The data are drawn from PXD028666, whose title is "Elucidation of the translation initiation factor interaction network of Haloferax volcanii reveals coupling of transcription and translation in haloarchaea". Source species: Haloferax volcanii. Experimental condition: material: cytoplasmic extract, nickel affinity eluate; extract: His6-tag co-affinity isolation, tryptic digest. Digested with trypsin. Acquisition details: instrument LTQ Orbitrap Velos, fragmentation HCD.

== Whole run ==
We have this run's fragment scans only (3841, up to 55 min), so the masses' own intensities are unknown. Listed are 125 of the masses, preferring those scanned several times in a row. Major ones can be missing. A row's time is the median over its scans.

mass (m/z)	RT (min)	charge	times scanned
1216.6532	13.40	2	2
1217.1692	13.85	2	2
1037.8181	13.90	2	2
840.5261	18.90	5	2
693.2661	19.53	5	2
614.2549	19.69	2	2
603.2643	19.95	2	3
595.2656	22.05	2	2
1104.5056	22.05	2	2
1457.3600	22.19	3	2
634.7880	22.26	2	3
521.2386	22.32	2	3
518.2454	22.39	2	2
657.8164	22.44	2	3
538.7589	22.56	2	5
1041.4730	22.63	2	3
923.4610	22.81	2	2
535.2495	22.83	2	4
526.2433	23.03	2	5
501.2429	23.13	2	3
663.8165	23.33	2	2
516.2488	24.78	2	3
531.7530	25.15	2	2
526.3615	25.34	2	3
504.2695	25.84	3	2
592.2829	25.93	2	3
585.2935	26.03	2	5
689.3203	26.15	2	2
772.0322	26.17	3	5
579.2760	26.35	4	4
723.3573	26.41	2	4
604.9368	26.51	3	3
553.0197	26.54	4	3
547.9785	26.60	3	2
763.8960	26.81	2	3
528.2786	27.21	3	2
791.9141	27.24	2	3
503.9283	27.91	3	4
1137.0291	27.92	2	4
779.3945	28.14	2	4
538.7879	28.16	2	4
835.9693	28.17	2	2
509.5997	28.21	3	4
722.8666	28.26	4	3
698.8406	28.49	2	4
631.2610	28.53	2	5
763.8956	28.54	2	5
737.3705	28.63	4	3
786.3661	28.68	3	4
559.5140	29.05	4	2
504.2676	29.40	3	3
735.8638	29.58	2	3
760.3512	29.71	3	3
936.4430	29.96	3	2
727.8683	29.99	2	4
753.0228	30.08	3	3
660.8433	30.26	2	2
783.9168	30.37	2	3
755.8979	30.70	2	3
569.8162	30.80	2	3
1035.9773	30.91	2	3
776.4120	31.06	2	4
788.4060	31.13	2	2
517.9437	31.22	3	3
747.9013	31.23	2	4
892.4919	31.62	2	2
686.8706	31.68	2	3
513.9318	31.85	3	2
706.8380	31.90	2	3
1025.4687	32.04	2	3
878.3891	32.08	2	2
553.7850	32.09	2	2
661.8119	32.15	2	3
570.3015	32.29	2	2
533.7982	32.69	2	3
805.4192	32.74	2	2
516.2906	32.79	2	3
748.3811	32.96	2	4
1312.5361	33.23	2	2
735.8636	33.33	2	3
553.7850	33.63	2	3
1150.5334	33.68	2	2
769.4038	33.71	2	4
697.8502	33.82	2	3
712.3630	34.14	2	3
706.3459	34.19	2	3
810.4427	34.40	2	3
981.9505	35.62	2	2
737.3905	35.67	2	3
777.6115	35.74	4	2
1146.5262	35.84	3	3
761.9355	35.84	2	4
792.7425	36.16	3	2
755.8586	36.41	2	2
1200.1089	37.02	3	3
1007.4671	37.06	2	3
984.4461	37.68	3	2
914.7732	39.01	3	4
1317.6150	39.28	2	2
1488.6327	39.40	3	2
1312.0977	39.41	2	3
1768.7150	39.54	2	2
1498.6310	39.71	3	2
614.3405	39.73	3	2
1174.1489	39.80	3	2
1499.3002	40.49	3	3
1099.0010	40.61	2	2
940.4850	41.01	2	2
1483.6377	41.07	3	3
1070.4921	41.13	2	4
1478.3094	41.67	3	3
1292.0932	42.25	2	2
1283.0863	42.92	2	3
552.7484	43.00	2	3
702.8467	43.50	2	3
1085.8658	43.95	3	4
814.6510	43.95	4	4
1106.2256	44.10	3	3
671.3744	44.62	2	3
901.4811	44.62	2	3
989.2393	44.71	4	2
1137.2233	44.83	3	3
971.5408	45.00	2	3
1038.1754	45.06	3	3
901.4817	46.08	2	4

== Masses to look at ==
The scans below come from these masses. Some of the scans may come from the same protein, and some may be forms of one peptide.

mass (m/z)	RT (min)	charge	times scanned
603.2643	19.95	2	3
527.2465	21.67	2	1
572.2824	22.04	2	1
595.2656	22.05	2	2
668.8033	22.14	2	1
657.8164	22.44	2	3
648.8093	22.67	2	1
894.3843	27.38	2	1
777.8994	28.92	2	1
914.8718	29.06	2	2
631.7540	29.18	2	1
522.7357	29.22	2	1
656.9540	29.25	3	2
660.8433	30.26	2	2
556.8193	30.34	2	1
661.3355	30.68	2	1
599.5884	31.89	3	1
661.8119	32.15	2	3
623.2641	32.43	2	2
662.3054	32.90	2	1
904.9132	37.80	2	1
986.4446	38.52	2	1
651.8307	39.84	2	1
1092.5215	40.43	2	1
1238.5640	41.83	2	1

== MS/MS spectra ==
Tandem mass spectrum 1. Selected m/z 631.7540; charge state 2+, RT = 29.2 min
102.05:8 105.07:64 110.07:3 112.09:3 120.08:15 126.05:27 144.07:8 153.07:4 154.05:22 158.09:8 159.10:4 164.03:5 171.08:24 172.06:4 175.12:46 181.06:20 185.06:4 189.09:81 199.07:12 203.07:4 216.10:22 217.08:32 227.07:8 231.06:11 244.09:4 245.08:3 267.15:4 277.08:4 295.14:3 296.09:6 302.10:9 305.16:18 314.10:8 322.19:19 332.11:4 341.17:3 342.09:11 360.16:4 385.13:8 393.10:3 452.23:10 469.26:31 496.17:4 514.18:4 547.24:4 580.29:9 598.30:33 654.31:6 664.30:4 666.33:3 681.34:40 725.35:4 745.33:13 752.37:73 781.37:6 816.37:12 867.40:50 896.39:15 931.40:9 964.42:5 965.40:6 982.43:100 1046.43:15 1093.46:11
Annotation:
  175.12 y1+ +R
  322.19 y2+ +F
  469.26 y3+ +F
  598.30 y4+ +E
  745.33 y5+ +M[+15.9949]
  816.37 y6+ +A
  931.40 y7+ +D
  1046.43 y8+ +D
  217.08 b2+ +SQ[+0.9840]
  332.11 b3+ +D
  158.09 y1-NH3+
  305.16 y2-NH3+
  452.23 y3-NH3+
  580.29 y4-H2O+
  681.34 y5-CH4SO+
  752.37 y6-CH4SO+
  867.40 y7-CH4SO+
  982.43 y8-CH4SO+
  199.07 b2-H2O+
  314.10 b3-H2O+
  189.09 a2+
  302.10 DDA internal
  102.05 E immonium
  112.09 R-NH3 immonium
  120.08 F immonium
Top candidate: SQ[+0.9840]DDAM[+15.9949]EFFR
Certainty: near certain

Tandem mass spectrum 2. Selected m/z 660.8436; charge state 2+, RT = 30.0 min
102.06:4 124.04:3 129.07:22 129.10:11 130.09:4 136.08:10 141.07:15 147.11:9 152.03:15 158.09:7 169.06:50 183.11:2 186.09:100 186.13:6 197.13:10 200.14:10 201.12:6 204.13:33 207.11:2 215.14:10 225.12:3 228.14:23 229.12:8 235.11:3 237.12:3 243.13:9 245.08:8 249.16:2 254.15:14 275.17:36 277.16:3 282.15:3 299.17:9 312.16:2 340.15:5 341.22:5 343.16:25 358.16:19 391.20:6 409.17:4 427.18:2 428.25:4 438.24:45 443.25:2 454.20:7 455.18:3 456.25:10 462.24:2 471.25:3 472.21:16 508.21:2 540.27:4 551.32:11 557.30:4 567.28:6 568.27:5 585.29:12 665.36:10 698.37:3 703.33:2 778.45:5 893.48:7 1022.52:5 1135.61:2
Annotation:
  147.11 y1+ +K
  204.13 y2+ +G
  275.17 y3+ +A
  438.24 y4+ +Y
  551.32 y5+ +I
  665.36 y6+ +N
  778.45 y7+ +L
  893.48 y8+ +D
  1022.52 y9+ +E
  1135.61 y10+ +L
  186.09 b2+ +GQ
  299.17 b3+ +L
  129.10 y1-H2O+
  130.09 y1-NH3+
  186.13 y2-H2O+
  169.06 b2-NH3+
  282.15 b3-NH3+
  158.09 a2+
  129.07 AG internal
  200.14 LN-CO internal
  201.12 DL-CO internal
  207.11 YA-CO internal
  215.14 LE-CO internal
  225.12 LE-H2O internal
  228.14 LN internal
  229.12 DL internal
  235.11 YA internal
  243.13 LE internal
  245.08 ED internal
  249.16 IY-CO internal
  277.16 IY internal
  340.15 LED-H2O internal
  341.22 LNI internal
  343.16 DLN internal
  358.16 LED internal
  391.20 NIY internal
  456.25 DLNI internal
  462.24 NIYA internal
  471.25 LEDL internal
  472.21 EDLN internal
  102.06 E immonium
  136.08 Y immonium
Top candidate: GQLEDLNIYAGK
Certainty: near certain

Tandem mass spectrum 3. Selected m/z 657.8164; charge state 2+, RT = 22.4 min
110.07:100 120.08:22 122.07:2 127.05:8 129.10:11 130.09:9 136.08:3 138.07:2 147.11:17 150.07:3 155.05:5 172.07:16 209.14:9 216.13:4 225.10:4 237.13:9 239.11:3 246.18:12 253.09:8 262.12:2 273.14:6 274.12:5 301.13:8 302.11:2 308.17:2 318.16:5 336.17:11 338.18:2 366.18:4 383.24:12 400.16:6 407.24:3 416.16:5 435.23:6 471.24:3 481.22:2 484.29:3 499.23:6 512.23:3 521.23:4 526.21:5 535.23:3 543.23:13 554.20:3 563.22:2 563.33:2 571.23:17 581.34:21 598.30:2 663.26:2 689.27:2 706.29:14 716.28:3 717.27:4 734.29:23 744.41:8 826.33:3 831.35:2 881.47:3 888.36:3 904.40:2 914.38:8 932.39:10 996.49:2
Annotation:
  147.11 y1+ +K
  246.18 y2+ +V
  383.24 y3+ +H
  484.29 y4+ +T
  581.34 y5+ +P
  744.41 y6+ +Y
  881.47 y7+ +H
  996.49 y8+ +D
  172.07 b2+ +GN
  571.23 b5+ +FDH
  734.29 b6+ +Y
  831.35 b7+ +P
  932.39 b8+ +T
  535.23 b9++ +H
  129.10 y1-H2O+
  130.09 y1-NH3+
  563.33 y5-H2O+
  155.05 b2-NH3+
  301.13 b3-H2O+
  302.11 b3-NH3+
  416.16 b4-H2O+
  554.20 b5-NH3+
  716.28 b6-H2O+
  717.27 b6-NH3+
  914.38 b8-H2O+
  543.23 a5+
  706.29 a6+
  904.40 a8+
  209.14 HV-CO internal
  225.10 DH-CO internal
  237.13 HV internal
  239.11 TH internal
  253.09 DH internal
  262.12 NF internal
  318.16 PTH-H2O internal
  336.17 PTH internal
  338.18 THV internal
  400.16 FDH internal
  435.23 PTHV internal
  499.23 HYPT internal
  563.22 FDHY internal
  110.07 H immonium
  120.08 F immonium
  136.08 Y immonium
Top candidate: GNFDHYPTHVK
Certainty: near certain

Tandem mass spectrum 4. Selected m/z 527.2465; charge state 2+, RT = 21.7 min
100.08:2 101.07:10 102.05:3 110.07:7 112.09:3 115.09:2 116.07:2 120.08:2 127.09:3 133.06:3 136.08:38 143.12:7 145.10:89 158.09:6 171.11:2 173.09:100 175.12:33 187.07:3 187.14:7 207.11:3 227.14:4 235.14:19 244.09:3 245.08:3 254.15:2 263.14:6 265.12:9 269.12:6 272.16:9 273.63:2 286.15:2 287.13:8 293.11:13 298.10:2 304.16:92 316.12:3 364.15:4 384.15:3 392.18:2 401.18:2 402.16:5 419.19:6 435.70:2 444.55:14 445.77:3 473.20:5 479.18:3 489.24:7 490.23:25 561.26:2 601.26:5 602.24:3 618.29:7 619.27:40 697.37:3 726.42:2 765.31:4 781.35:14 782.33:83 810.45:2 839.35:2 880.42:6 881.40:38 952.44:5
Annotation:
  175.12 y1+ +R
  304.16 y2+ +E
  419.19 y3+ +N[+0.9840]
  490.23 y4+ +A
  619.27 y5+ +E
  782.33 y6+ +Y
  881.40 y7+ +V
  952.44 y8+ +A
  173.09 b2+ +TA
  272.16 b3+ +V
  158.09 y1-NH3+
  286.15 y2-H2O+
  287.13 y2-NH3+
  401.18 y3-H2O+
  402.16 y3-NH3+
  473.20 y4-NH3+
  601.26 y5-H2O+
  602.24 y5-NH3+
  765.31 y6-NH3+
  254.15 b3-H2O+
  145.10 a2+
  143.12 AV-CO internal
  171.11 AV internal
  187.07 AN[+0.9840] internal
  235.14 VY-CO internal
  245.08 N[+0.9840]E internal
  263.14 VY internal
  265.12 YE-CO internal
  293.11 YE internal
  298.10 EAN[+0.9840]-H2O internal
  316.12 EAN[+0.9840] internal
  364.15 YEA internal
  392.18 VYE internal
  479.18 YEAN[+0.9840] internal
  102.05 E immonium
  112.09 R-NH3 immonium
  136.08 Y immonium
Top candidate: TAVYEAN[+0.9840]ER
Certainty: near certain

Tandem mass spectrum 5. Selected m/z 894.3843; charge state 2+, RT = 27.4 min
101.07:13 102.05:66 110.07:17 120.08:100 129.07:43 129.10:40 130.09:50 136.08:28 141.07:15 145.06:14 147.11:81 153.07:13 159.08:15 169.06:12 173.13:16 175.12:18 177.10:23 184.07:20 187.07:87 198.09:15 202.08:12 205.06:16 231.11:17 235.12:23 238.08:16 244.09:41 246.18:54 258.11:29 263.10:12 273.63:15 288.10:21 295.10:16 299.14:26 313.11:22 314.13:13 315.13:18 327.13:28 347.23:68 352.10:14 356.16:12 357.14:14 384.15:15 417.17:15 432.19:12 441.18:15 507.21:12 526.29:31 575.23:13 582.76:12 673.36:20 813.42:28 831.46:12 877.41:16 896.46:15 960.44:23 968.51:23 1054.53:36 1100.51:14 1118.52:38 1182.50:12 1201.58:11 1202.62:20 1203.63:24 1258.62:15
Annotation:
  147.11 y1+ +K
  246.18 y2+ +V
  347.23 y3+ +T
  877.41 y7+
  129.07 b2+ +AG
  258.11 b3+ +E
  315.13 b4+ +G
  129.10 y1-H2O+
  130.09 y1-NH3+
  960.44 y8-CH4SO+
  1118.52 y10-CH4SO+
  582.76 y10-H2O++
  384.15 b5-H2O+
  101.07 a2+
  244.09 GEG internal
  102.05 E immonium
  120.08 F immonium
  136.08 Y immonium
Top candidate: AGEGSGFGTM[+15.9949]GM[+31.9898]FYTVK
Certainty: very likely

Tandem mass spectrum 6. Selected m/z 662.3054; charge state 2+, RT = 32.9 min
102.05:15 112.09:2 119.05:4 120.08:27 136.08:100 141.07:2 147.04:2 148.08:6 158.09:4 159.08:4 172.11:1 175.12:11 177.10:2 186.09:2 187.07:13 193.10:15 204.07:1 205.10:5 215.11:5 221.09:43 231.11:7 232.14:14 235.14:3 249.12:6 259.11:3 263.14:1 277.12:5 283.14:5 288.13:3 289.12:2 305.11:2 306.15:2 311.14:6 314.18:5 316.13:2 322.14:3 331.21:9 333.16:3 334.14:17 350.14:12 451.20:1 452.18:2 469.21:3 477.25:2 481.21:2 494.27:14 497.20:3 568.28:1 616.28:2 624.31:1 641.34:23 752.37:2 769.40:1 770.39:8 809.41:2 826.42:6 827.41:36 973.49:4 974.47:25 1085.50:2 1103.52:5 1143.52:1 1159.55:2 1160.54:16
Annotation:
  175.12 y1+ +R
  232.14 y2+ +G
  331.21 y3+ +V
  494.27 y4+ +Y
  641.34 y5+ +F
  770.39 y6+ +Q[+0.9840]
  827.41 y7+ +G
  974.47 y8+ +F
  1103.52 y9+ +E
  1160.54 y10+ +G
  221.09 b2+ +YG
  350.14 b3+ +E
  497.20 b4+ +F
  158.09 y1-NH3+
  215.11 y2-NH3+
  314.18 y3-NH3+
  477.25 y4-NH3+
  624.31 y5-NH3+
  1085.50 y9-H2O+
  1143.52 y10-NH3+
  193.10 a2+
  322.14 a3+
  469.21 a4+
  159.08 GE-CO internal
  177.10 FG-CO internal
  187.07 GE internal
  205.10 FG internal
  235.14 YV-CO internal
  249.12 EF-CO internal
  259.11 EF-H2O internal
  263.14 YV internal
  277.12 EF internal
  283.14 FY-CO internal
  311.14 FY internal
  316.13 GEF-H2O internal
  334.14 GEF internal
  102.05 E immonium
  112.09 R-NH3 immonium
  120.08 F immonium
  136.08 Y immonium
Top candidate: YGEFGQ[+0.9840]FYVGR
Certainty: near certain

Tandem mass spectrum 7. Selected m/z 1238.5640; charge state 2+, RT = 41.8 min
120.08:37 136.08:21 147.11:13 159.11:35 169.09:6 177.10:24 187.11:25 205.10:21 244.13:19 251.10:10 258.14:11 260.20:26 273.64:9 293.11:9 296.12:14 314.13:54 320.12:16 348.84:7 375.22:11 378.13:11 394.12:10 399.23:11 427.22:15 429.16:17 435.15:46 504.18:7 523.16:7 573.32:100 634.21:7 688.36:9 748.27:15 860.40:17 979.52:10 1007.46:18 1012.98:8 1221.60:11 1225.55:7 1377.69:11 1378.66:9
Annotation:
  147.11 y1+ +K
  260.20 y2+ +I
  375.22 y3+ +D
  573.32 y5+ +PT
  860.40 y8+ +GDD
  1007.46 y9+ +F
  1221.60 y11+ +TL
  1377.69 y13+ +GV
  187.11 b2+ +SV
  244.13 b3+ +G
  169.09 b2-H2O+
  159.11 a2+
  177.10 GF-CO internal
  205.10 GF internal
  258.14 GVT internal
  293.11 YE internal
  296.12 DPT-H2O internal
  314.13 DPT internal
  320.12 GFD internal
  378.13 FDD internal
  394.12 DDY internal
  429.16 DDPT internal
  435.15 GFDD internal
  120.08 F immonium
  136.08 Y immonium
Top candidate: SVGFDDYEWGVTLFGDDPTDIK
Certainty: near certain

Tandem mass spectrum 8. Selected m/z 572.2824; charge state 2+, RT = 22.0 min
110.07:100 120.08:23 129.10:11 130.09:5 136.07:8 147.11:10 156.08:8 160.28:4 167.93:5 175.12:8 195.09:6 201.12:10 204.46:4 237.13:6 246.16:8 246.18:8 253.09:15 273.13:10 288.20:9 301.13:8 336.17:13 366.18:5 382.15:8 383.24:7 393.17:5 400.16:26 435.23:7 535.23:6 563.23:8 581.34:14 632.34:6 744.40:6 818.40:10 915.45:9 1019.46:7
Compared with scan 3, this peptide measures about 171.07 Da lighter. Shared peaks include scan 3's y1+, y2+, y3+, y5+ and y6+. Moved by the same mass: that scan's b5+ to 400.16 (b3+ here), b6+ to 563.23 (b4+ here).
Annotation:
  147.11 y1+ +K
  246.18 y2+ +V
  383.24 y3+ +H
  581.34 y5+ +PT
  744.40 y6+ +Y
  400.16 b3+ +FDH
  563.23 b4+ +Y
  129.10 y1-H2O+
  130.09 y1-NH3+
  382.15 b3-H2O+
  535.23 a4+
  237.13 HV internal
  253.09 DH internal
  273.13 HY-CO internal
  301.13 HY internal
  336.17 PTH internal
  110.07 H immonium
  120.08 F immonium
  136.07 Y immonium
Top candidate: FDHYPTHVK
Certainty: near certain

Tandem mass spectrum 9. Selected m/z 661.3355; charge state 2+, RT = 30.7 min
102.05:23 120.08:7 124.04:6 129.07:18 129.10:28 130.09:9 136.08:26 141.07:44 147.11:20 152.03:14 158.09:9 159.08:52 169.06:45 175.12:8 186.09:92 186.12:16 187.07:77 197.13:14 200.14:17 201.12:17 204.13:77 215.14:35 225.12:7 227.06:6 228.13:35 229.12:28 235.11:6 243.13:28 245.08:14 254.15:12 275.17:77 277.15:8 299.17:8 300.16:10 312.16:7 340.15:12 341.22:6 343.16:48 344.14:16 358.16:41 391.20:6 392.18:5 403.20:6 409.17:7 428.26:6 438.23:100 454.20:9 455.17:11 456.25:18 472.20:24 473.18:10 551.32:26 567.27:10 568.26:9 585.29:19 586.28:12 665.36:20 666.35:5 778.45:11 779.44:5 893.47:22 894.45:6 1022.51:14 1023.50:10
Annotation:
  147.11 y1+ +K
  204.13 y2+ +G
  275.17 y3+ +A
  438.23 y4+ +Y
  551.32 y5+ +I
  665.36 y6+ +N
  778.45 y7+ +L
  893.47 y8+ +D
  1022.51 y9+ +E
  187.07 b2+ +GE
  300.16 b3+ +L
  129.10 y1-H2O+
  130.09 y1-NH3+
  186.12 y2-H2O+
  169.06 b2-H2O+
  159.08 a2+
  129.07 AG internal
  200.14 LN-CO internal
  201.12 DL-CO internal
  215.14 EL-CO internal
  225.12 EL-H2O internal
  227.06 ED-H2O internal
  228.13 LN internal
  229.12 DL internal
  235.11 YA internal
  243.13 EL internal
  245.08 ED internal
  277.15 IY internal
  340.15 LED-H2O internal
  341.22 LNI internal
  343.16 DLN internal
  358.16 LED internal
  391.20 NIY internal
  456.25 DLNI internal
  472.20 EDLN internal
  102.05 E immonium
  136.08 Y immonium
Top candidate: GELEDLNIYAGK
Certainty: near certain

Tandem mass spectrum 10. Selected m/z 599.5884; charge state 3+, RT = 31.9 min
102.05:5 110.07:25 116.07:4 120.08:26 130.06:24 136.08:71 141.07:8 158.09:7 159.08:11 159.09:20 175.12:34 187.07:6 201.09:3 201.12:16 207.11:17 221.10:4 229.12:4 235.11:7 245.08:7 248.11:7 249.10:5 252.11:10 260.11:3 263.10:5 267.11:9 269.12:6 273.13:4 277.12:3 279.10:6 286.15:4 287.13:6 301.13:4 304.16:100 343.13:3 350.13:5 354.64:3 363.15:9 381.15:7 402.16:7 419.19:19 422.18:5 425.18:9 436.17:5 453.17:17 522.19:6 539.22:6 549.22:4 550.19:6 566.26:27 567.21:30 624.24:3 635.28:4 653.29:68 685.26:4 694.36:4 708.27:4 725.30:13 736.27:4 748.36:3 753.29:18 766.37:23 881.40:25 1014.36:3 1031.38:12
Annotation:
  175.12 y1+ +R
  304.16 y2+ +E
  419.19 y3+ +D
  566.26 y4+ +F
  653.29 y5+ +S
  766.37 y6+ +L
  881.40 y7+ +D
  187.07 b2+ +GE
  453.17 b4+ +EH
  567.21 b5+ +N
  753.29 b6+ +W
  1031.38 b8+ +YD
  158.09 y1-NH3+
  286.15 y2-H2O+
  287.13 y2-NH3+
  402.16 y3-NH3+
  635.28 y5-H2O+
  748.36 y6-H2O+
  550.19 b5-NH3+
  736.27 b6-NH3+
  1014.36 b8-NH3+
  159.08 a2+
  425.18 a4+
  539.22 a5+
  725.30 a6+
  201.12 LS internal
  207.11 SF-CO internal
  229.12 DL internal
  235.11 SF internal
  245.08 DE internal
  249.10 EH-H2O internal
  252.11 HN internal
  263.10 FD internal
  267.11 EH internal
  273.13 NW-CO internal
  279.10 YD internal
  301.13 NW internal
  350.13 SFD internal
  381.15 EHN internal
  102.05 E immonium
  110.07 H immonium
  120.08 F immonium
  136.08 Y immonium
  159.09 W immonium
Top candidate: GEEHNWYDLSFDER
Certainty: near certain

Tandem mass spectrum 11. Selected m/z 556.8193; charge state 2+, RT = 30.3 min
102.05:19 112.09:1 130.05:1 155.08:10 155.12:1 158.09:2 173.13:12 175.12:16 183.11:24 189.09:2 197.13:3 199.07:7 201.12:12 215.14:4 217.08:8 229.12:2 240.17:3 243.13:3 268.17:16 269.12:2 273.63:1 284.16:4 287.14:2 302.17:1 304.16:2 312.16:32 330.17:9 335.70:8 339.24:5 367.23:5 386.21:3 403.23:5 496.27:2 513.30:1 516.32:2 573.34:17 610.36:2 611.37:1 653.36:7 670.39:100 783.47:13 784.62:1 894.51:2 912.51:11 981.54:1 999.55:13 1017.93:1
Annotation:
  175.12 y1+ +R
  304.16 y2+ +E
  403.23 y3+ +V
  516.32 y4+ +I
  573.34 y5+ +G
  670.39 y6+ +P
  335.70 y6++
  783.47 y7+ +L
  912.51 y8+ +E
  999.55 y9+ +S
  201.12 b2+ +LS
  330.17 b3+ +E
  158.09 y1-NH3+
  287.14 y2-NH3+
  386.21 y3-NH3+
  653.36 y6-NH3+
  981.54 y9-H2O+
  183.11 b2-H2O+
  312.16 b3-H2O+
  173.13 a2+
  302.17 a3+
  155.08 PG internal
  189.09 SE-CO internal
  199.07 SE-H2O internal
  215.14 EL-CO internal
  217.08 SE internal
  229.12 VE internal
  243.13 EL internal
  268.17 LPG internal
  367.23 PGIV internal
  496.27 PGIVE internal
  102.05 E immonium
  112.09 R-NH3 immonium
Top candidate: LSELPGIVER
Certainty: near certain

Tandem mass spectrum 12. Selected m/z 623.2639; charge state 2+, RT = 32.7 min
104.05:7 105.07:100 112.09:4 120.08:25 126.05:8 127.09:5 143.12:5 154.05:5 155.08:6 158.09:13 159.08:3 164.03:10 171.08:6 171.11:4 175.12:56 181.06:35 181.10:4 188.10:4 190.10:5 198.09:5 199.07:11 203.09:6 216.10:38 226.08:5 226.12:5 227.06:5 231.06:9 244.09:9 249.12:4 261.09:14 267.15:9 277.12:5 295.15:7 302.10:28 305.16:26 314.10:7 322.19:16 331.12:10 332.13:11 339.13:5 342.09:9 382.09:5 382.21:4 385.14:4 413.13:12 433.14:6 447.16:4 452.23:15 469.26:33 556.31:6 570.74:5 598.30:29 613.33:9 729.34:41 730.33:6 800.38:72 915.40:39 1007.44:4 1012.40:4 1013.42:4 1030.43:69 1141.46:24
Against scan 1, this peptide measures about 16.98 Da lighter. Shared peaks include that scan's y1+, y2+, y3+ and y4+.
Annotation:
  175.12 y1+ +R
  322.19 y2+ +F
  469.26 y3+ +F
  598.30 y4+ +E
  729.34 y5+ +M
  800.38 y6+ +A
  915.40 y7+ +D
  1030.43 y8+ +D
  216.10 b2+ +SQ
  331.12 b3+ +D
  158.09 y1-NH3+
  305.16 y2-NH3+
  452.23 y3-NH3+
  1141.46 y9-NH3+
  570.74 y9-H2O++
  198.09 b2-H2O+
  199.07 b2-NH3+
  314.10 b3-NH3+
  188.10 a2+
  203.09 AM internal
  231.06 DD internal
  244.09 QD internal
  249.12 EF-CO internal
  261.09 ME internal
  267.15 FF-CO internal
  277.12 EF internal
  295.15 FF internal
  302.10 DDA internal
  332.13 AME internal
  433.14 DDAM internal
  447.16 DAME internal
  104.05 M immonium
  112.09 R-NH3 immonium
  120.08 F immonium
Top candidate: SQDDAMEFFR
Certainty: near certain

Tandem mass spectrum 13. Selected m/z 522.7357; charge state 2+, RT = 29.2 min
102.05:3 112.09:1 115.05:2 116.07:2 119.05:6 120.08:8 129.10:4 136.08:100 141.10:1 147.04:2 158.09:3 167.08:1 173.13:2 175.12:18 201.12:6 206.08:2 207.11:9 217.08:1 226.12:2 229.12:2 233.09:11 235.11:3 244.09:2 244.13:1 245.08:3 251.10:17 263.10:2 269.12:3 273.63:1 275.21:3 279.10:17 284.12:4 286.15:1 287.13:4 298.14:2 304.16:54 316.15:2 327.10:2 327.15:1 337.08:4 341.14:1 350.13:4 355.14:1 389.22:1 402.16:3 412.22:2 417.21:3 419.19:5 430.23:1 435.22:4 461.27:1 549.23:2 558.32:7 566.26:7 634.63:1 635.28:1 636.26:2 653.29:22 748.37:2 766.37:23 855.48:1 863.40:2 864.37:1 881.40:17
Compared with scan 10, the neutral mass is about 752.29 Da lighter. The peaks in common include scan 10's y1+, y2+, y3+, y4+, y5+, y6+ and y7+. Moved by the same mass: that scan's b8+ to 279.10 (b2+ here).
Annotation:
  175.12 y1+ +R
  304.16 y2+ +E
  419.19 y3+ +D
  566.26 y4+ +F
  653.29 y5+ +S
  327.15 y5++
  766.37 y6+ +L
  881.40 y7+ +D
  279.10 b2+ +YD
  158.09 y1-NH3+
  286.15 y2-H2O+
  287.13 y2-NH3+
  402.16 y3-NH3+
  549.23 y4-NH3+
  635.28 y5-H2O+
  636.26 y5-NH3+
  748.37 y6-H2O+
  864.37 y7-NH3+
  251.10 a2+
  173.13 LS-CO internal
  201.12 LS internal
  207.11 SF-CO internal
  217.08 DE-CO internal
  229.12 DL internal
  235.11 SF internal
  245.08 DE internal
  263.10 FD internal
  298.14 DLS-H2O internal
  316.15 DLS internal
  350.13 SFD internal
  102.05 E immonium
  112.09 R-NH3 immonium
  120.08 F immonium
  136.08 Y immonium
Top candidate: YDLSFDER
Certainty: near certain

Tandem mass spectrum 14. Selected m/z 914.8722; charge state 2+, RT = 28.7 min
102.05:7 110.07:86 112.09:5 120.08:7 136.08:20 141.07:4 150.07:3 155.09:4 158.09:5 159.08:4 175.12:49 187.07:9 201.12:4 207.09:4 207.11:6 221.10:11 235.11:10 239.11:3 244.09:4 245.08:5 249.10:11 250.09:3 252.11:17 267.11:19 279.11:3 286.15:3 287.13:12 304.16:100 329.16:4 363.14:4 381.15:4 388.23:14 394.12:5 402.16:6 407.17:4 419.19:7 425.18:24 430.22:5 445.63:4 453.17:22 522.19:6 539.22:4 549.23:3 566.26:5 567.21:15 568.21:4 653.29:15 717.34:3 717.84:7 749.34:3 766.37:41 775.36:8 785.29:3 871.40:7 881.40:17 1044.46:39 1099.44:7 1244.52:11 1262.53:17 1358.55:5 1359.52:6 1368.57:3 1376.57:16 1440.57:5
Relative to scan 10, the neutral mass is about 31.99 Da heavier. Recurring here: scan 10's b5+, y1+, y2+, y3+, y4+, y5+, y6+ and y7+. Shifted by that mass: scan 10's b6+ to 785.29.
Annotation:
  175.12 y1+ +R
  304.16 y2+ +E
  419.19 y3+ +D
  566.26 y4+ +F
  653.29 y5+ +S
  766.37 y6+ +L
  881.40 y7+ +D
  1044.46 y8+ +Y
  1262.53 y9+ +W[+31.9898]
  1376.57 y10+ +N
  187.07 b2+ +GE
  453.17 b4+ +EH
  567.21 b5+ +N
  785.29 b6+ +W[+31.9898]
  158.09 y1-NH3+
  286.15 y2-H2O+
  287.13 y2-NH3+
  402.16 y3-NH3+
  549.23 y4-NH3+
  749.34 y6-NH3+
  1244.52 y9-H2O+
  159.08 a2+
  425.18 a4+
  539.22 a5+
  201.12 LS internal
  207.11 SF-CO internal
  235.11 SF internal
  239.11 EH-CO internal
  245.08 DE internal
  249.10 EH-H2O internal
  252.11 HN internal
  267.11 EH internal
  363.14 EHN-H2O internal
  381.15 EHN internal
  102.05 E immonium
  110.07 H immonium
  112.09 R-NH3 immonium
  120.08 F immonium
  136.08 Y immonium
Top candidate: GEEHNW[+31.9898]YDLSFDER
Certainty: very likely

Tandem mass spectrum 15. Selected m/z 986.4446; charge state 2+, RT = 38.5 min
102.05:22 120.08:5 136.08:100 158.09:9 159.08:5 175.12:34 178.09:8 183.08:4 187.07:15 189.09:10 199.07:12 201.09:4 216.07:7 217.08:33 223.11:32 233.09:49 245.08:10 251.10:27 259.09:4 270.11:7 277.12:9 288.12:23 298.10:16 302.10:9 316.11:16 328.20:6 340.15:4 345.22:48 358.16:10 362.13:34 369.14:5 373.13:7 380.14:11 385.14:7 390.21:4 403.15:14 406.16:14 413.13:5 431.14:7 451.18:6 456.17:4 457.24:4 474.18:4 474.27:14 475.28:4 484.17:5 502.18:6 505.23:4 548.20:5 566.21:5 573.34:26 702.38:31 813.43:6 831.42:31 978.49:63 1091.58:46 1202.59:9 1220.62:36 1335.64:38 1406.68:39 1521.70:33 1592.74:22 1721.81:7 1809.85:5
Annotation:
  175.12 y1+ +R
  345.22 y3+ +GL
  474.27 y4+ +E
  573.34 y5+ +V
  702.38 y6+ +E
  831.42 y7+ +E
  978.49 y8+ +F
  1091.58 y9+ +L
  1220.62 y10+ +E
  1335.64 y11+ +D
  1406.68 y12+ +A
  1521.70 y13+ +D
  1592.74 y14+ +A
  251.10 b2+ +YS
  380.14 b3+ +E
  451.18 b4+ +A
  566.21 b5+ +D
  158.09 y1-NH3+
  328.20 y3-NH3+
  457.24 y4-NH3+
  233.09 b2-H2O+
  362.13 b3-H2O+
  548.20 b5-H2O+
  223.11 a2+
  159.08 AD-CO internal
  183.08 EA-H2O internal
  187.07 AD internal
  189.09 SE-CO internal
  199.07 SE-H2O internal
  201.09 EA internal
  217.08 SE internal
  245.08 DE internal
  259.09 EE internal
  270.11 SEA-H2O internal
  277.12 FE internal
  288.12 SEA internal
  298.10 EAD-H2O internal
  302.10 DAD internal
  316.11 EAD internal
  340.15 DEL-H2O internal
  358.16 DEL internal
  373.13 ADAD internal
  403.15 SEAD internal
  406.16 FEE internal
  431.14 DADE internal
  505.23 DELF internal
  102.05 E immonium
  120.08 F immonium
  136.08 Y immonium
Top candidate: YSEADADELFEEVEGLR
Certainty: near certain

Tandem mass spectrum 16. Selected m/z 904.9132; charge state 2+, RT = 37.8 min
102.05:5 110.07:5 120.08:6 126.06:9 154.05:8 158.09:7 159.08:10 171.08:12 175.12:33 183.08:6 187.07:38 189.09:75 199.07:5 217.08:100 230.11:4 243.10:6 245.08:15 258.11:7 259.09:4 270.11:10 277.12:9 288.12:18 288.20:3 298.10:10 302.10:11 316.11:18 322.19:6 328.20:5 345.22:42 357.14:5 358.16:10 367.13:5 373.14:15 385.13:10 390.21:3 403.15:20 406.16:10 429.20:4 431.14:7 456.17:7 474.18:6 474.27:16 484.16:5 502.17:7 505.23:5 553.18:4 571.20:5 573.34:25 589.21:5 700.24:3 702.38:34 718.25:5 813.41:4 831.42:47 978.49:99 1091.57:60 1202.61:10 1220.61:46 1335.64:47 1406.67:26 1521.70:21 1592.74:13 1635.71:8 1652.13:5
Compared with scan 15, this peptide measures about 163.06 Da lighter. The peaks in common include that scan's y7+, y8+, y9+, y10+, y11+, y12+, y13+ and y14+. Shifted by that mass: that scan's b3+ to 217.08 (b2+ here), b4+ to 288.12 (b3+ here), b5+ to 403.15 (b4+ here).
Annotation:
  175.12 y1+ +R
  288.20 y2+ +L
  345.22 y3+ +G
  474.27 y4+ +E
  573.34 y5+ +V
  702.38 y6+ +E
  831.42 y7+ +E
  978.49 y8+ +F
  1091.57 y9+ +L
  1220.61 y10+ +E
  1335.64 y11+ +D
  1406.67 y12+ +A
  1521.70 y13+ +D
  1592.74 y14+ +A
  217.08 b2+ +SE
  288.12 b3+ +A
  403.15 b4+ +D
  474.18 b5+ +A
  589.21 b6+ +D
  718.25 b7+ +E
  158.09 y1-NH3+
  328.20 y3-NH3+
  813.41 y7-H2O+
  1202.61 y10-H2O+
  199.07 b2-H2O+
  270.11 b3-H2O+
  385.13 b4-H2O+
  456.17 b5-H2O+
  571.20 b6-H2O+
  700.24 b7-H2O+
  189.09 a2+
  159.08 AD-CO internal
  187.07 AD internal
  245.08 DE internal
  258.11 ADA internal
  259.09 EE internal
  277.12 FE internal
  298.10 EAD-H2O internal
  302.10 DAD internal
  316.11 EAD internal
  358.16 DEL internal
  373.14 ADAD internal
  406.16 FEE internal
  429.20 ADEL internal
  431.14 DADE internal
  102.05 E immonium
  120.08 F immonium
Top candidate: SEADADELFEEVEGLR
Certainty: near certain

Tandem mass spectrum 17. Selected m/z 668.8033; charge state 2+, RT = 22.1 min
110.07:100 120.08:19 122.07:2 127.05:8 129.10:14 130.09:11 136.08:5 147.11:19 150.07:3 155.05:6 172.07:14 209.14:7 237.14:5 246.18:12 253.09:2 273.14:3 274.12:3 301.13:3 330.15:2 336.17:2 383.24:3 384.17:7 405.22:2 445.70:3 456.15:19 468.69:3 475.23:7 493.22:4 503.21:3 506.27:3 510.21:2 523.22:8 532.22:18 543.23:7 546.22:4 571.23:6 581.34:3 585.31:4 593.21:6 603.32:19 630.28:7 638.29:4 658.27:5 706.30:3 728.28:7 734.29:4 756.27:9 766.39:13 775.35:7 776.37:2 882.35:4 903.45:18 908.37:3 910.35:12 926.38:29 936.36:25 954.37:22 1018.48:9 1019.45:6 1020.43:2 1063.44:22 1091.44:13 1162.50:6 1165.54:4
Annotation: none made
Top candidate: unknown

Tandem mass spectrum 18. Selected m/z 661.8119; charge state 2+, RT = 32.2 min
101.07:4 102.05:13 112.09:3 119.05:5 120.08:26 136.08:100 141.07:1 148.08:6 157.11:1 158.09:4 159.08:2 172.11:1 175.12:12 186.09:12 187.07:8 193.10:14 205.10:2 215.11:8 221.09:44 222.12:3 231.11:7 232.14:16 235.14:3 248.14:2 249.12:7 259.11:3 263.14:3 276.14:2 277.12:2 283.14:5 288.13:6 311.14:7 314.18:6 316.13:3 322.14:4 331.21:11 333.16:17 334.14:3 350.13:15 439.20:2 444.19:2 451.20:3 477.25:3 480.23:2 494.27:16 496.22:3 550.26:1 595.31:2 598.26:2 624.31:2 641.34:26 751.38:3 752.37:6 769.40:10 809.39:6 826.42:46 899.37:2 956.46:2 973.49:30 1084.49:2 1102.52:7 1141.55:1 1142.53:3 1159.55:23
Against scan 6, this peptide measures about 0.99 Da lighter. Recurring here: that scan's b2+, b3+, y1+, y2+, y3+, y4+ and y5+. Shifted by that mass: scan 6's y6+ to 769.40, y7+ to 826.42, y8+ to 973.49, y9+ to 1102.52, y10+ to 1159.55.
Annotation:
  175.12 y1+ +R
  232.14 y2+ +G
  331.21 y3+ +V
  494.27 y4+ +Y
  641.34 y5+ +F
  769.40 y6+ +Q
  826.42 y7+ +G
  973.49 y8+ +F
  1102.52 y9+ +E
  1159.55 y10+ +G
  221.09 b2+ +YG
  350.13 b3+ +E
  157.11 y1-H2O+
  158.09 y1-NH3+
  215.11 y2-NH3+
  314.18 y3-NH3+
  477.25 y4-NH3+
  624.31 y5-NH3+
  752.37 y6-NH3+
  809.39 y7-NH3+
  956.46 y8-NH3+
  1141.55 y10-H2O+
  1142.53 y10-NH3+
  193.10 a2+
  322.14 a3+
  159.08 GE-CO internal
  186.09 GQ internal
  187.07 GE internal
  205.10 FG internal
  235.14 YV-CO internal
  249.12 EF-CO internal
  259.11 EF-H2O internal
  263.14 YV internal
  276.14 QF internal
  277.12 EF internal
  283.14 FY-CO internal
  311.14 FY internal
  333.16 FGQ internal
  439.20 QFY internal
  101.07 Q immonium
  102.05 E immonium
  112.09 R-NH3 immonium
  120.08 F immonium
  136.08 Y immonium
Top candidate: YGEFGQFYVGR
Certainty: near certain

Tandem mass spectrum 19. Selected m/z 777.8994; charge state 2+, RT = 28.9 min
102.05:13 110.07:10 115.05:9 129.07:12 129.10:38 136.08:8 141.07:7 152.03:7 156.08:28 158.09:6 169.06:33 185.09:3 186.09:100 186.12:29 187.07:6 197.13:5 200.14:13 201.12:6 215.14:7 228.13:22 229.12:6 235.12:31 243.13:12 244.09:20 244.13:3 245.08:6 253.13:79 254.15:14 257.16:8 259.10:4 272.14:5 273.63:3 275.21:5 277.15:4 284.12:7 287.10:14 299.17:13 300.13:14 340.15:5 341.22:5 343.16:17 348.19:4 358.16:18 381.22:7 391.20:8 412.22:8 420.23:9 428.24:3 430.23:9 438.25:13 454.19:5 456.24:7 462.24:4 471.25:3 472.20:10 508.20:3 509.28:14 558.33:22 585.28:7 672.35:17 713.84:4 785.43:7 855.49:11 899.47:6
Relative to scan 2, this peptide measures about 234.11 Da heavier. Recurring here: scan 2's b2+ and b3+. Shifted by that mass: scan 2's y1+ to 381.22 (y3+ here), y2+ to 438.25 (y4+ here), y3+ to 509.28 (y5+ here), y4+ to 672.35 (y6+ here), y5+ to 785.43 (y7+ here).
Annotation:
  156.08 y1+ +H
  253.13 y2+ +P
  381.22 y3+ +K
  438.25 y4+ +G
  509.28 y5+ +A
  672.35 y6+ +Y
  785.43 y7+ +I
  899.47 y8+ +N
  186.09 b2+ +GQ
  299.17 b3+ +L
  235.12 y2-H2O+
  169.06 b2-NH3+
  158.09 a2+
  129.07 AG internal
  186.12 GK internal
  200.14 LN-CO internal
  201.12 DL-CO internal
  215.14 LE-CO internal
  228.13 LN internal
  229.12 DL internal
  243.13 LE internal
  245.08 ED internal
  257.16 AGK internal
  277.15 IY internal
  340.15 LED-H2O internal
  341.22 LNI internal
  343.16 DLN internal
  348.19 IYA internal
  358.16 LED internal
  391.20 NIY internal
  420.23 YAGK internal
  456.24 DLNI internal
  462.24 NIYA internal
  471.25 LEDL internal
  472.20 EDLN internal
  102.05 E immonium
  110.07 H immonium
  136.08 Y immonium
Top candidate: GQLEDLNIYAGKPH
Certainty: near certain

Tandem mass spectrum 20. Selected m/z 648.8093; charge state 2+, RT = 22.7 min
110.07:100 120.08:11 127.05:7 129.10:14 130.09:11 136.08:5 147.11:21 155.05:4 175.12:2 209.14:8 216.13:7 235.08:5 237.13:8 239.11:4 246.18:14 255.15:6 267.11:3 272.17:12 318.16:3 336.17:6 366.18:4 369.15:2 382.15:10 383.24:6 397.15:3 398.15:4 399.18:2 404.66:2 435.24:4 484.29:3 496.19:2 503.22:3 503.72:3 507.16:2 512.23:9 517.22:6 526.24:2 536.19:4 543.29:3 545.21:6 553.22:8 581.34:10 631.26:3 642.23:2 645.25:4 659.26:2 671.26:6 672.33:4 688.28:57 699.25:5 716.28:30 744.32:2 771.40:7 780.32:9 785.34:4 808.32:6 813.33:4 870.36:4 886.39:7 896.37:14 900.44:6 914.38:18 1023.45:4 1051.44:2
Against scan 3, this peptide measures about 18.01 Da lighter. Recurring here: that scan's y1+, y2+, y3+, y4+ and y5+. Shifted by that mass: scan 3's b5+ to 553.22, b6+ to 716.28, b7+ to 813.33, b8+ to 914.38.
Annotation:
  147.11 y1+ +K
  246.18 y2+ +V
  383.24 y3+ +H
  484.29 y4+ +T
  581.34 y5+ +P
  553.22 b5+
  716.28 b6+ +Y
  813.33 b7+ +P
  914.38 b8+ +T
  1051.44 b9+ +H
  129.10 y1-H2O+
  130.09 y1-NH3+
  155.05 b2-NH3+
  398.15 b4-H2O+
  536.19 b5-NH3+
  699.25 b6-NH3+
  896.37 b8-H2O+
  517.22 b9-H2O++
  688.28 a6+
  785.34 a7+
  886.39 a8+
  1023.45 a9+
  209.14 HV-CO internal
  235.08 D[-18.0106]H internal
  237.13 HV internal
  239.11 TH internal
  318.16 PTH-H2O internal
  336.17 PTH internal
  382.15 FD[-18.0106]H internal
  435.24 PTHV internal
  496.19 NFD[-18.0106]H internal
  545.21 FD[-18.0106]HY internal
  110.07 H immonium
  120.08 F immonium
  136.08 Y immonium
Top candidate: GNFD[-18.0106]HYPTHVK
Certainty: very likely

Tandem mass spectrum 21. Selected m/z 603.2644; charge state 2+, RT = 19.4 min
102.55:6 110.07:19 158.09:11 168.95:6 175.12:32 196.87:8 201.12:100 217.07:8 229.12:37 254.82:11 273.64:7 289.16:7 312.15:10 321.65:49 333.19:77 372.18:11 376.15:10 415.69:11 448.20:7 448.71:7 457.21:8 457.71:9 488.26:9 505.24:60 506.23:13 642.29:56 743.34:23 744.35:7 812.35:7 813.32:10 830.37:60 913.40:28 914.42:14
Annotation:
  175.12 y1+ +R
  333.19 y3+ +TG
  505.24 y5+ +GD
  642.29 y6+ +H
  321.65 y6++
  743.34 y7+ +T
  372.18 y7++
  830.37 y8+ +S
  415.69 y8++
  229.12 b2+ +DL
  376.15 b3+ +M[+15.9949]
  158.09 y1-NH3+
  201.12 a2+
  110.07 H immonium
Top candidate: DLM[+15.9949]STHGDTGR
Certainty: near certain

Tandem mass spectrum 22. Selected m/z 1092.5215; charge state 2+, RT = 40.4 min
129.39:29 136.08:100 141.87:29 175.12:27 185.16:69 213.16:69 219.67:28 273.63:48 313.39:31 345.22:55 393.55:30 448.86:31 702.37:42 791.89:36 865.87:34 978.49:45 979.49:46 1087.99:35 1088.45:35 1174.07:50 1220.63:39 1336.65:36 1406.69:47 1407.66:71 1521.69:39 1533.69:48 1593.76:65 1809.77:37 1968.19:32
Against scan 15, this peptide measures about 212.15 Da heavier. Shared peaks include scan 15's y1+, y3+, y6+, y8+, y10+, y12+ and y13+.
Annotation:
  175.12 y1+ +R
  345.22 y3+ +GL
  702.37 y6+ +EVE
  978.49 y8+ +FE
  1220.63 y10+ +EL
  1406.69 y12+ +AD
  1521.69 y13+ +D
  213.16 b2+ +VL
  185.16 a2+
  136.08 Y immonium
  979.49 y8+ 13C
Top candidate: VLYSEADADELFEEVEGLR
Certainty: very likely

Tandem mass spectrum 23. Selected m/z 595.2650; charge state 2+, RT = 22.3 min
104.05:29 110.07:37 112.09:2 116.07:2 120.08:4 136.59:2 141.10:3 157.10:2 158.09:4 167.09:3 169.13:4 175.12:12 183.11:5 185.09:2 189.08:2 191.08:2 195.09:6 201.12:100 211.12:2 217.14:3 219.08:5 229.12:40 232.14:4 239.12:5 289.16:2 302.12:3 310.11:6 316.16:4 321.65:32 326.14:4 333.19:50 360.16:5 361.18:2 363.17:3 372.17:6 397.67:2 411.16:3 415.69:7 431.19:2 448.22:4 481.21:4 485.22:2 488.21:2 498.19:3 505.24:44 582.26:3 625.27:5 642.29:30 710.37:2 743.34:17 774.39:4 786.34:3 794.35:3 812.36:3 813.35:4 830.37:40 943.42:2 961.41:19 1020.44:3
Relative to scan 21, this peptide measures about 16.00 Da lighter. The peaks in common include that scan's y3+, y5+, y6+, y6++, y7+, y7++, y8+ and y8++. Shifted by that mass: scan 21's b3+ to 360.16.
Annotation:
  175.12 y1+ +R
  232.14 y2+ +G
  333.19 y3+ +T
  448.22 y4+ +D
  505.24 y5+ +G
  642.29 y6+ +H
  321.65 y6++
  743.34 y7+ +T
  372.17 y7++
  830.37 y8+ +S
  415.69 y8++
  961.41 y9+ +M
  481.21 y9++
  229.12 b2+ +DL
  360.16 b3+ +M
  158.09 y1-NH3+
  316.16 y3-NH3+
  431.19 y4-NH3+
  488.21 y5-NH3+
  625.27 y6-NH3+
  363.17 y7-H2O++
  812.36 y8-H2O+
  813.35 y8-NH3+
  201.12 a2+
  167.09 HG-CO internal
  189.08 ST internal
  191.08 MS-CO internal
  195.09 HG internal
  211.12 TH-CO internal
  219.08 MS internal
  239.12 TH internal
  310.11 HGD internal
  326.14 STH internal
  411.16 THGD internal
  104.05 M immonium
  110.07 H immonium
  112.09 R-NH3 immonium
Top candidate: DLMSTHGDTGR
Certainty: near certain

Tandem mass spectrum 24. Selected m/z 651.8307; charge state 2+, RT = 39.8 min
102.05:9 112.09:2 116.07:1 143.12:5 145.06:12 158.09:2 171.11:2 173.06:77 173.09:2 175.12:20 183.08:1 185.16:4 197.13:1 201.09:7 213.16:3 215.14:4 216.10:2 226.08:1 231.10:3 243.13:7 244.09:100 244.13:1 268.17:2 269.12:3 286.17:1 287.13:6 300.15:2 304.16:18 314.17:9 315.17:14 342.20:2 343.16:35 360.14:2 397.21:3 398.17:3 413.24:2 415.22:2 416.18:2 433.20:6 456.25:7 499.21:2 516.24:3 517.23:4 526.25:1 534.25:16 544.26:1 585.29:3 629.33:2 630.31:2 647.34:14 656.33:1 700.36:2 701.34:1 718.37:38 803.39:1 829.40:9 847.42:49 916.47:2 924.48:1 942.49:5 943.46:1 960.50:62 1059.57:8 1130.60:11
Annotation:
  175.12 y1+ +R
  718.37 y6+
  1059.57 y9+ +IDL
  1130.60 y10+ +A
  173.06 b2+ +GD
  244.09 b3+ +A
  585.29 b6+ +IDL
  158.09 y1-NH3+
  700.36 y6-H2O+
  701.34 y6-NH3+
  226.08 b3-H2O+
  145.06 a2+
  216.10 a3+
  185.16 LV-CO internal
  213.16 LV internal
  231.10 TE internal
  300.15 DAI internal
  342.20 IDL internal
  413.24 AIDL internal
  102.05 E immonium
  112.09 R-NH3 immonium
Top candidate: GDAIDLVTEVDR
Certainty: toss-up

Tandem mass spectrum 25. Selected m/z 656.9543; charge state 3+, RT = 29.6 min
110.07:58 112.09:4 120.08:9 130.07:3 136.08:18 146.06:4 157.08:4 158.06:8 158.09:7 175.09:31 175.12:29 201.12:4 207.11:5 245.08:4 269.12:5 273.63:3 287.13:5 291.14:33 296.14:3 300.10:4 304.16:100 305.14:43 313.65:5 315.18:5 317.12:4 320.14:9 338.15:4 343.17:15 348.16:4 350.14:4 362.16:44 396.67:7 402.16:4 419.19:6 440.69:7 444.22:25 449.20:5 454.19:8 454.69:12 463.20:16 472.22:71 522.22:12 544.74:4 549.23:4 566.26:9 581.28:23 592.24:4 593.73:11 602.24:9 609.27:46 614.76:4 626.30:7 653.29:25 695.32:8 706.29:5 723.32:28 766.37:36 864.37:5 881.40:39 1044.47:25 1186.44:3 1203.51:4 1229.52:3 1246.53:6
Relative to scan 10, the neutral mass is about 172.10 Da heavier. The peaks in common include that scan's y1+, y2+, y3+, y4+, y5+, y6+ and y7+.
Annotation:
  175.12 y1+ +R
  304.16 y2+ +E
  419.19 y3+ +D
  566.26 y4+ +F
  653.29 y5+ +S
  766.37 y6+ +L
  881.40 y7+ +D
  1044.47 y8+ +Y
  1246.53 y9+ +W[+15.9949]
  343.17 b3+ +RGE
  472.22 b4+ +E
  609.27 b5+ +H
  305.14 b5++
  723.32 b6+ +N
  362.16 b6++
  463.20 b7++ +W[+15.9949]
  544.74 b8++ +Y
  602.24 b9++ +D
  158.09 y1-NH3+
  287.13 y2-NH3+
  402.16 y3-NH3+
  549.23 y4-NH3+
  864.37 y7-NH3+
  1229.52 y9-NH3+
  614.76 y9-H2O++
  592.24 b5-NH3+
  296.14 b5-H2O++
  706.29 b6-NH3+
  454.19 b7-H2O++
  454.69 b7-NH3++
  593.73 b9-NH3++
  315.18 a3+
  444.22 a4+
  581.28 a5+
  695.32 a6+
  201.12 LS internal
  245.08 DE internal
  317.12 NW[+15.9949] internal
  350.14 SFD internal
  110.07 H immonium
  112.09 R-NH3 immonium
  120.08 F immonium
  136.08 Y immonium
Top candidate: RGEEHNW[+15.9949]YDLSFDER
Certainty: very likely

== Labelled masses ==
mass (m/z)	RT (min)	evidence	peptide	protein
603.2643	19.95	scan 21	DLM[+15.9949]STHGDTGR	Heme-binding protein (A0A8T5CGM3)
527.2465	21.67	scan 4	TAVYEAN[+0.9840]ER	Heme-binding protein (A0A8T5CGM3)
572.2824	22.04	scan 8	FDHYPTHVK	Heme-binding protein (A0A8T5CGM3)
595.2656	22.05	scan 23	DLMSTHGDTGR	Heme-binding protein (A0A8T5CGM3)
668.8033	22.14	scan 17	unlabelled	-
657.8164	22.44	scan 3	GNFDHYPTHVK	Heme-binding protein (A0A8T5CGM3)
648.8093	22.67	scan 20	GNFD[-18.0106]HYPTHVK	Heme-binding protein (A0A8T5CGM3)
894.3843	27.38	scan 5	AGEGSGFGTM[+15.9949]GM[+31.9898]FYTVK	Heme-binding protein (A0A8T5CGM3)
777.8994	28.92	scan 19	GQLEDLNIYAGKPH	Heme-binding protein (A0A8T5CGM3)
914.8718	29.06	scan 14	GEEHNW[+31.9898]YDLSFDER	Heme-binding protein (A0A8T5CGM3)
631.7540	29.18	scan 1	SQ[+0.9840]DDAM[+15.9949]EFFR	Heme-binding protein (A0A8T5CGM3)
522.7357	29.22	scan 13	YDLSFDER	Heme-binding protein (A0A8T5CGM3)
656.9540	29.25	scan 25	RGEEHNW[+15.9949]YDLSFDER	Heme-binding protein (A0A8T5CGM3)
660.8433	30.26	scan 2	GQLEDLNIYAGK	Heme-binding protein (A0A8T5CGM3)
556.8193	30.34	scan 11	LSELPGIVER	Heme-binding protein (A0A8T5CGM3)
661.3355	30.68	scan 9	GELEDLNIYAGK	Heme-binding protein (A0A8T5CGM3) (or a close relative)
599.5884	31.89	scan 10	GEEHNWYDLSFDER	Heme-binding protein (A0A8T5CGM3)
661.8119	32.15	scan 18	YGEFGQFYVGR	Heme-binding protein (A0A8T5CGM3)
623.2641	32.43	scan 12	SQDDAMEFFR	Heme-binding protein (A0A8T5CGM3)
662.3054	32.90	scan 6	YGEFGQ[+0.9840]FYVGR	Heme-binding protein (A0A8T5CGM3)
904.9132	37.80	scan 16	SEADADELFEEVEGLR	Heme-binding protein (A0A8T5CGM3)
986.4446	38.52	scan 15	YSEADADELFEEVEGLR	Heme-binding protein (A0A8T5CGM3)
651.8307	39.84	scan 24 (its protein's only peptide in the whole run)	GDAIDLVTEVDR (uncertain)	a variant or close relative of fructose-bisphosphatase (A0A8T5C6Z5), if the peptide is right (rests on one peptide)
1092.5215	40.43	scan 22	VLYSEADADELFEEVEGLR	Heme-binding protein (A0A8T5CGM3)
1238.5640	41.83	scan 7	SVGFDDYEWGVTLFGDDPTDIK	Heme-binding protein (A0A8T5CGM3)

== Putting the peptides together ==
- Scans 1, 2, 3, 4, 5, 6, 7, 8, 9, 10, 11, 12, 13, 14, 15, 16, 18, 19, 20, 21, 22, 23 and 25: 18 peptides of Heme-binding protein (JK351_12795, A0A8T5CGM3). These scans cover residues 157-171, 173-183, 196-217, 232-242, 313-326, 334-372, 394-420 and 467-476 of its 501 residues. 1 of the peptides could also come from a close relative.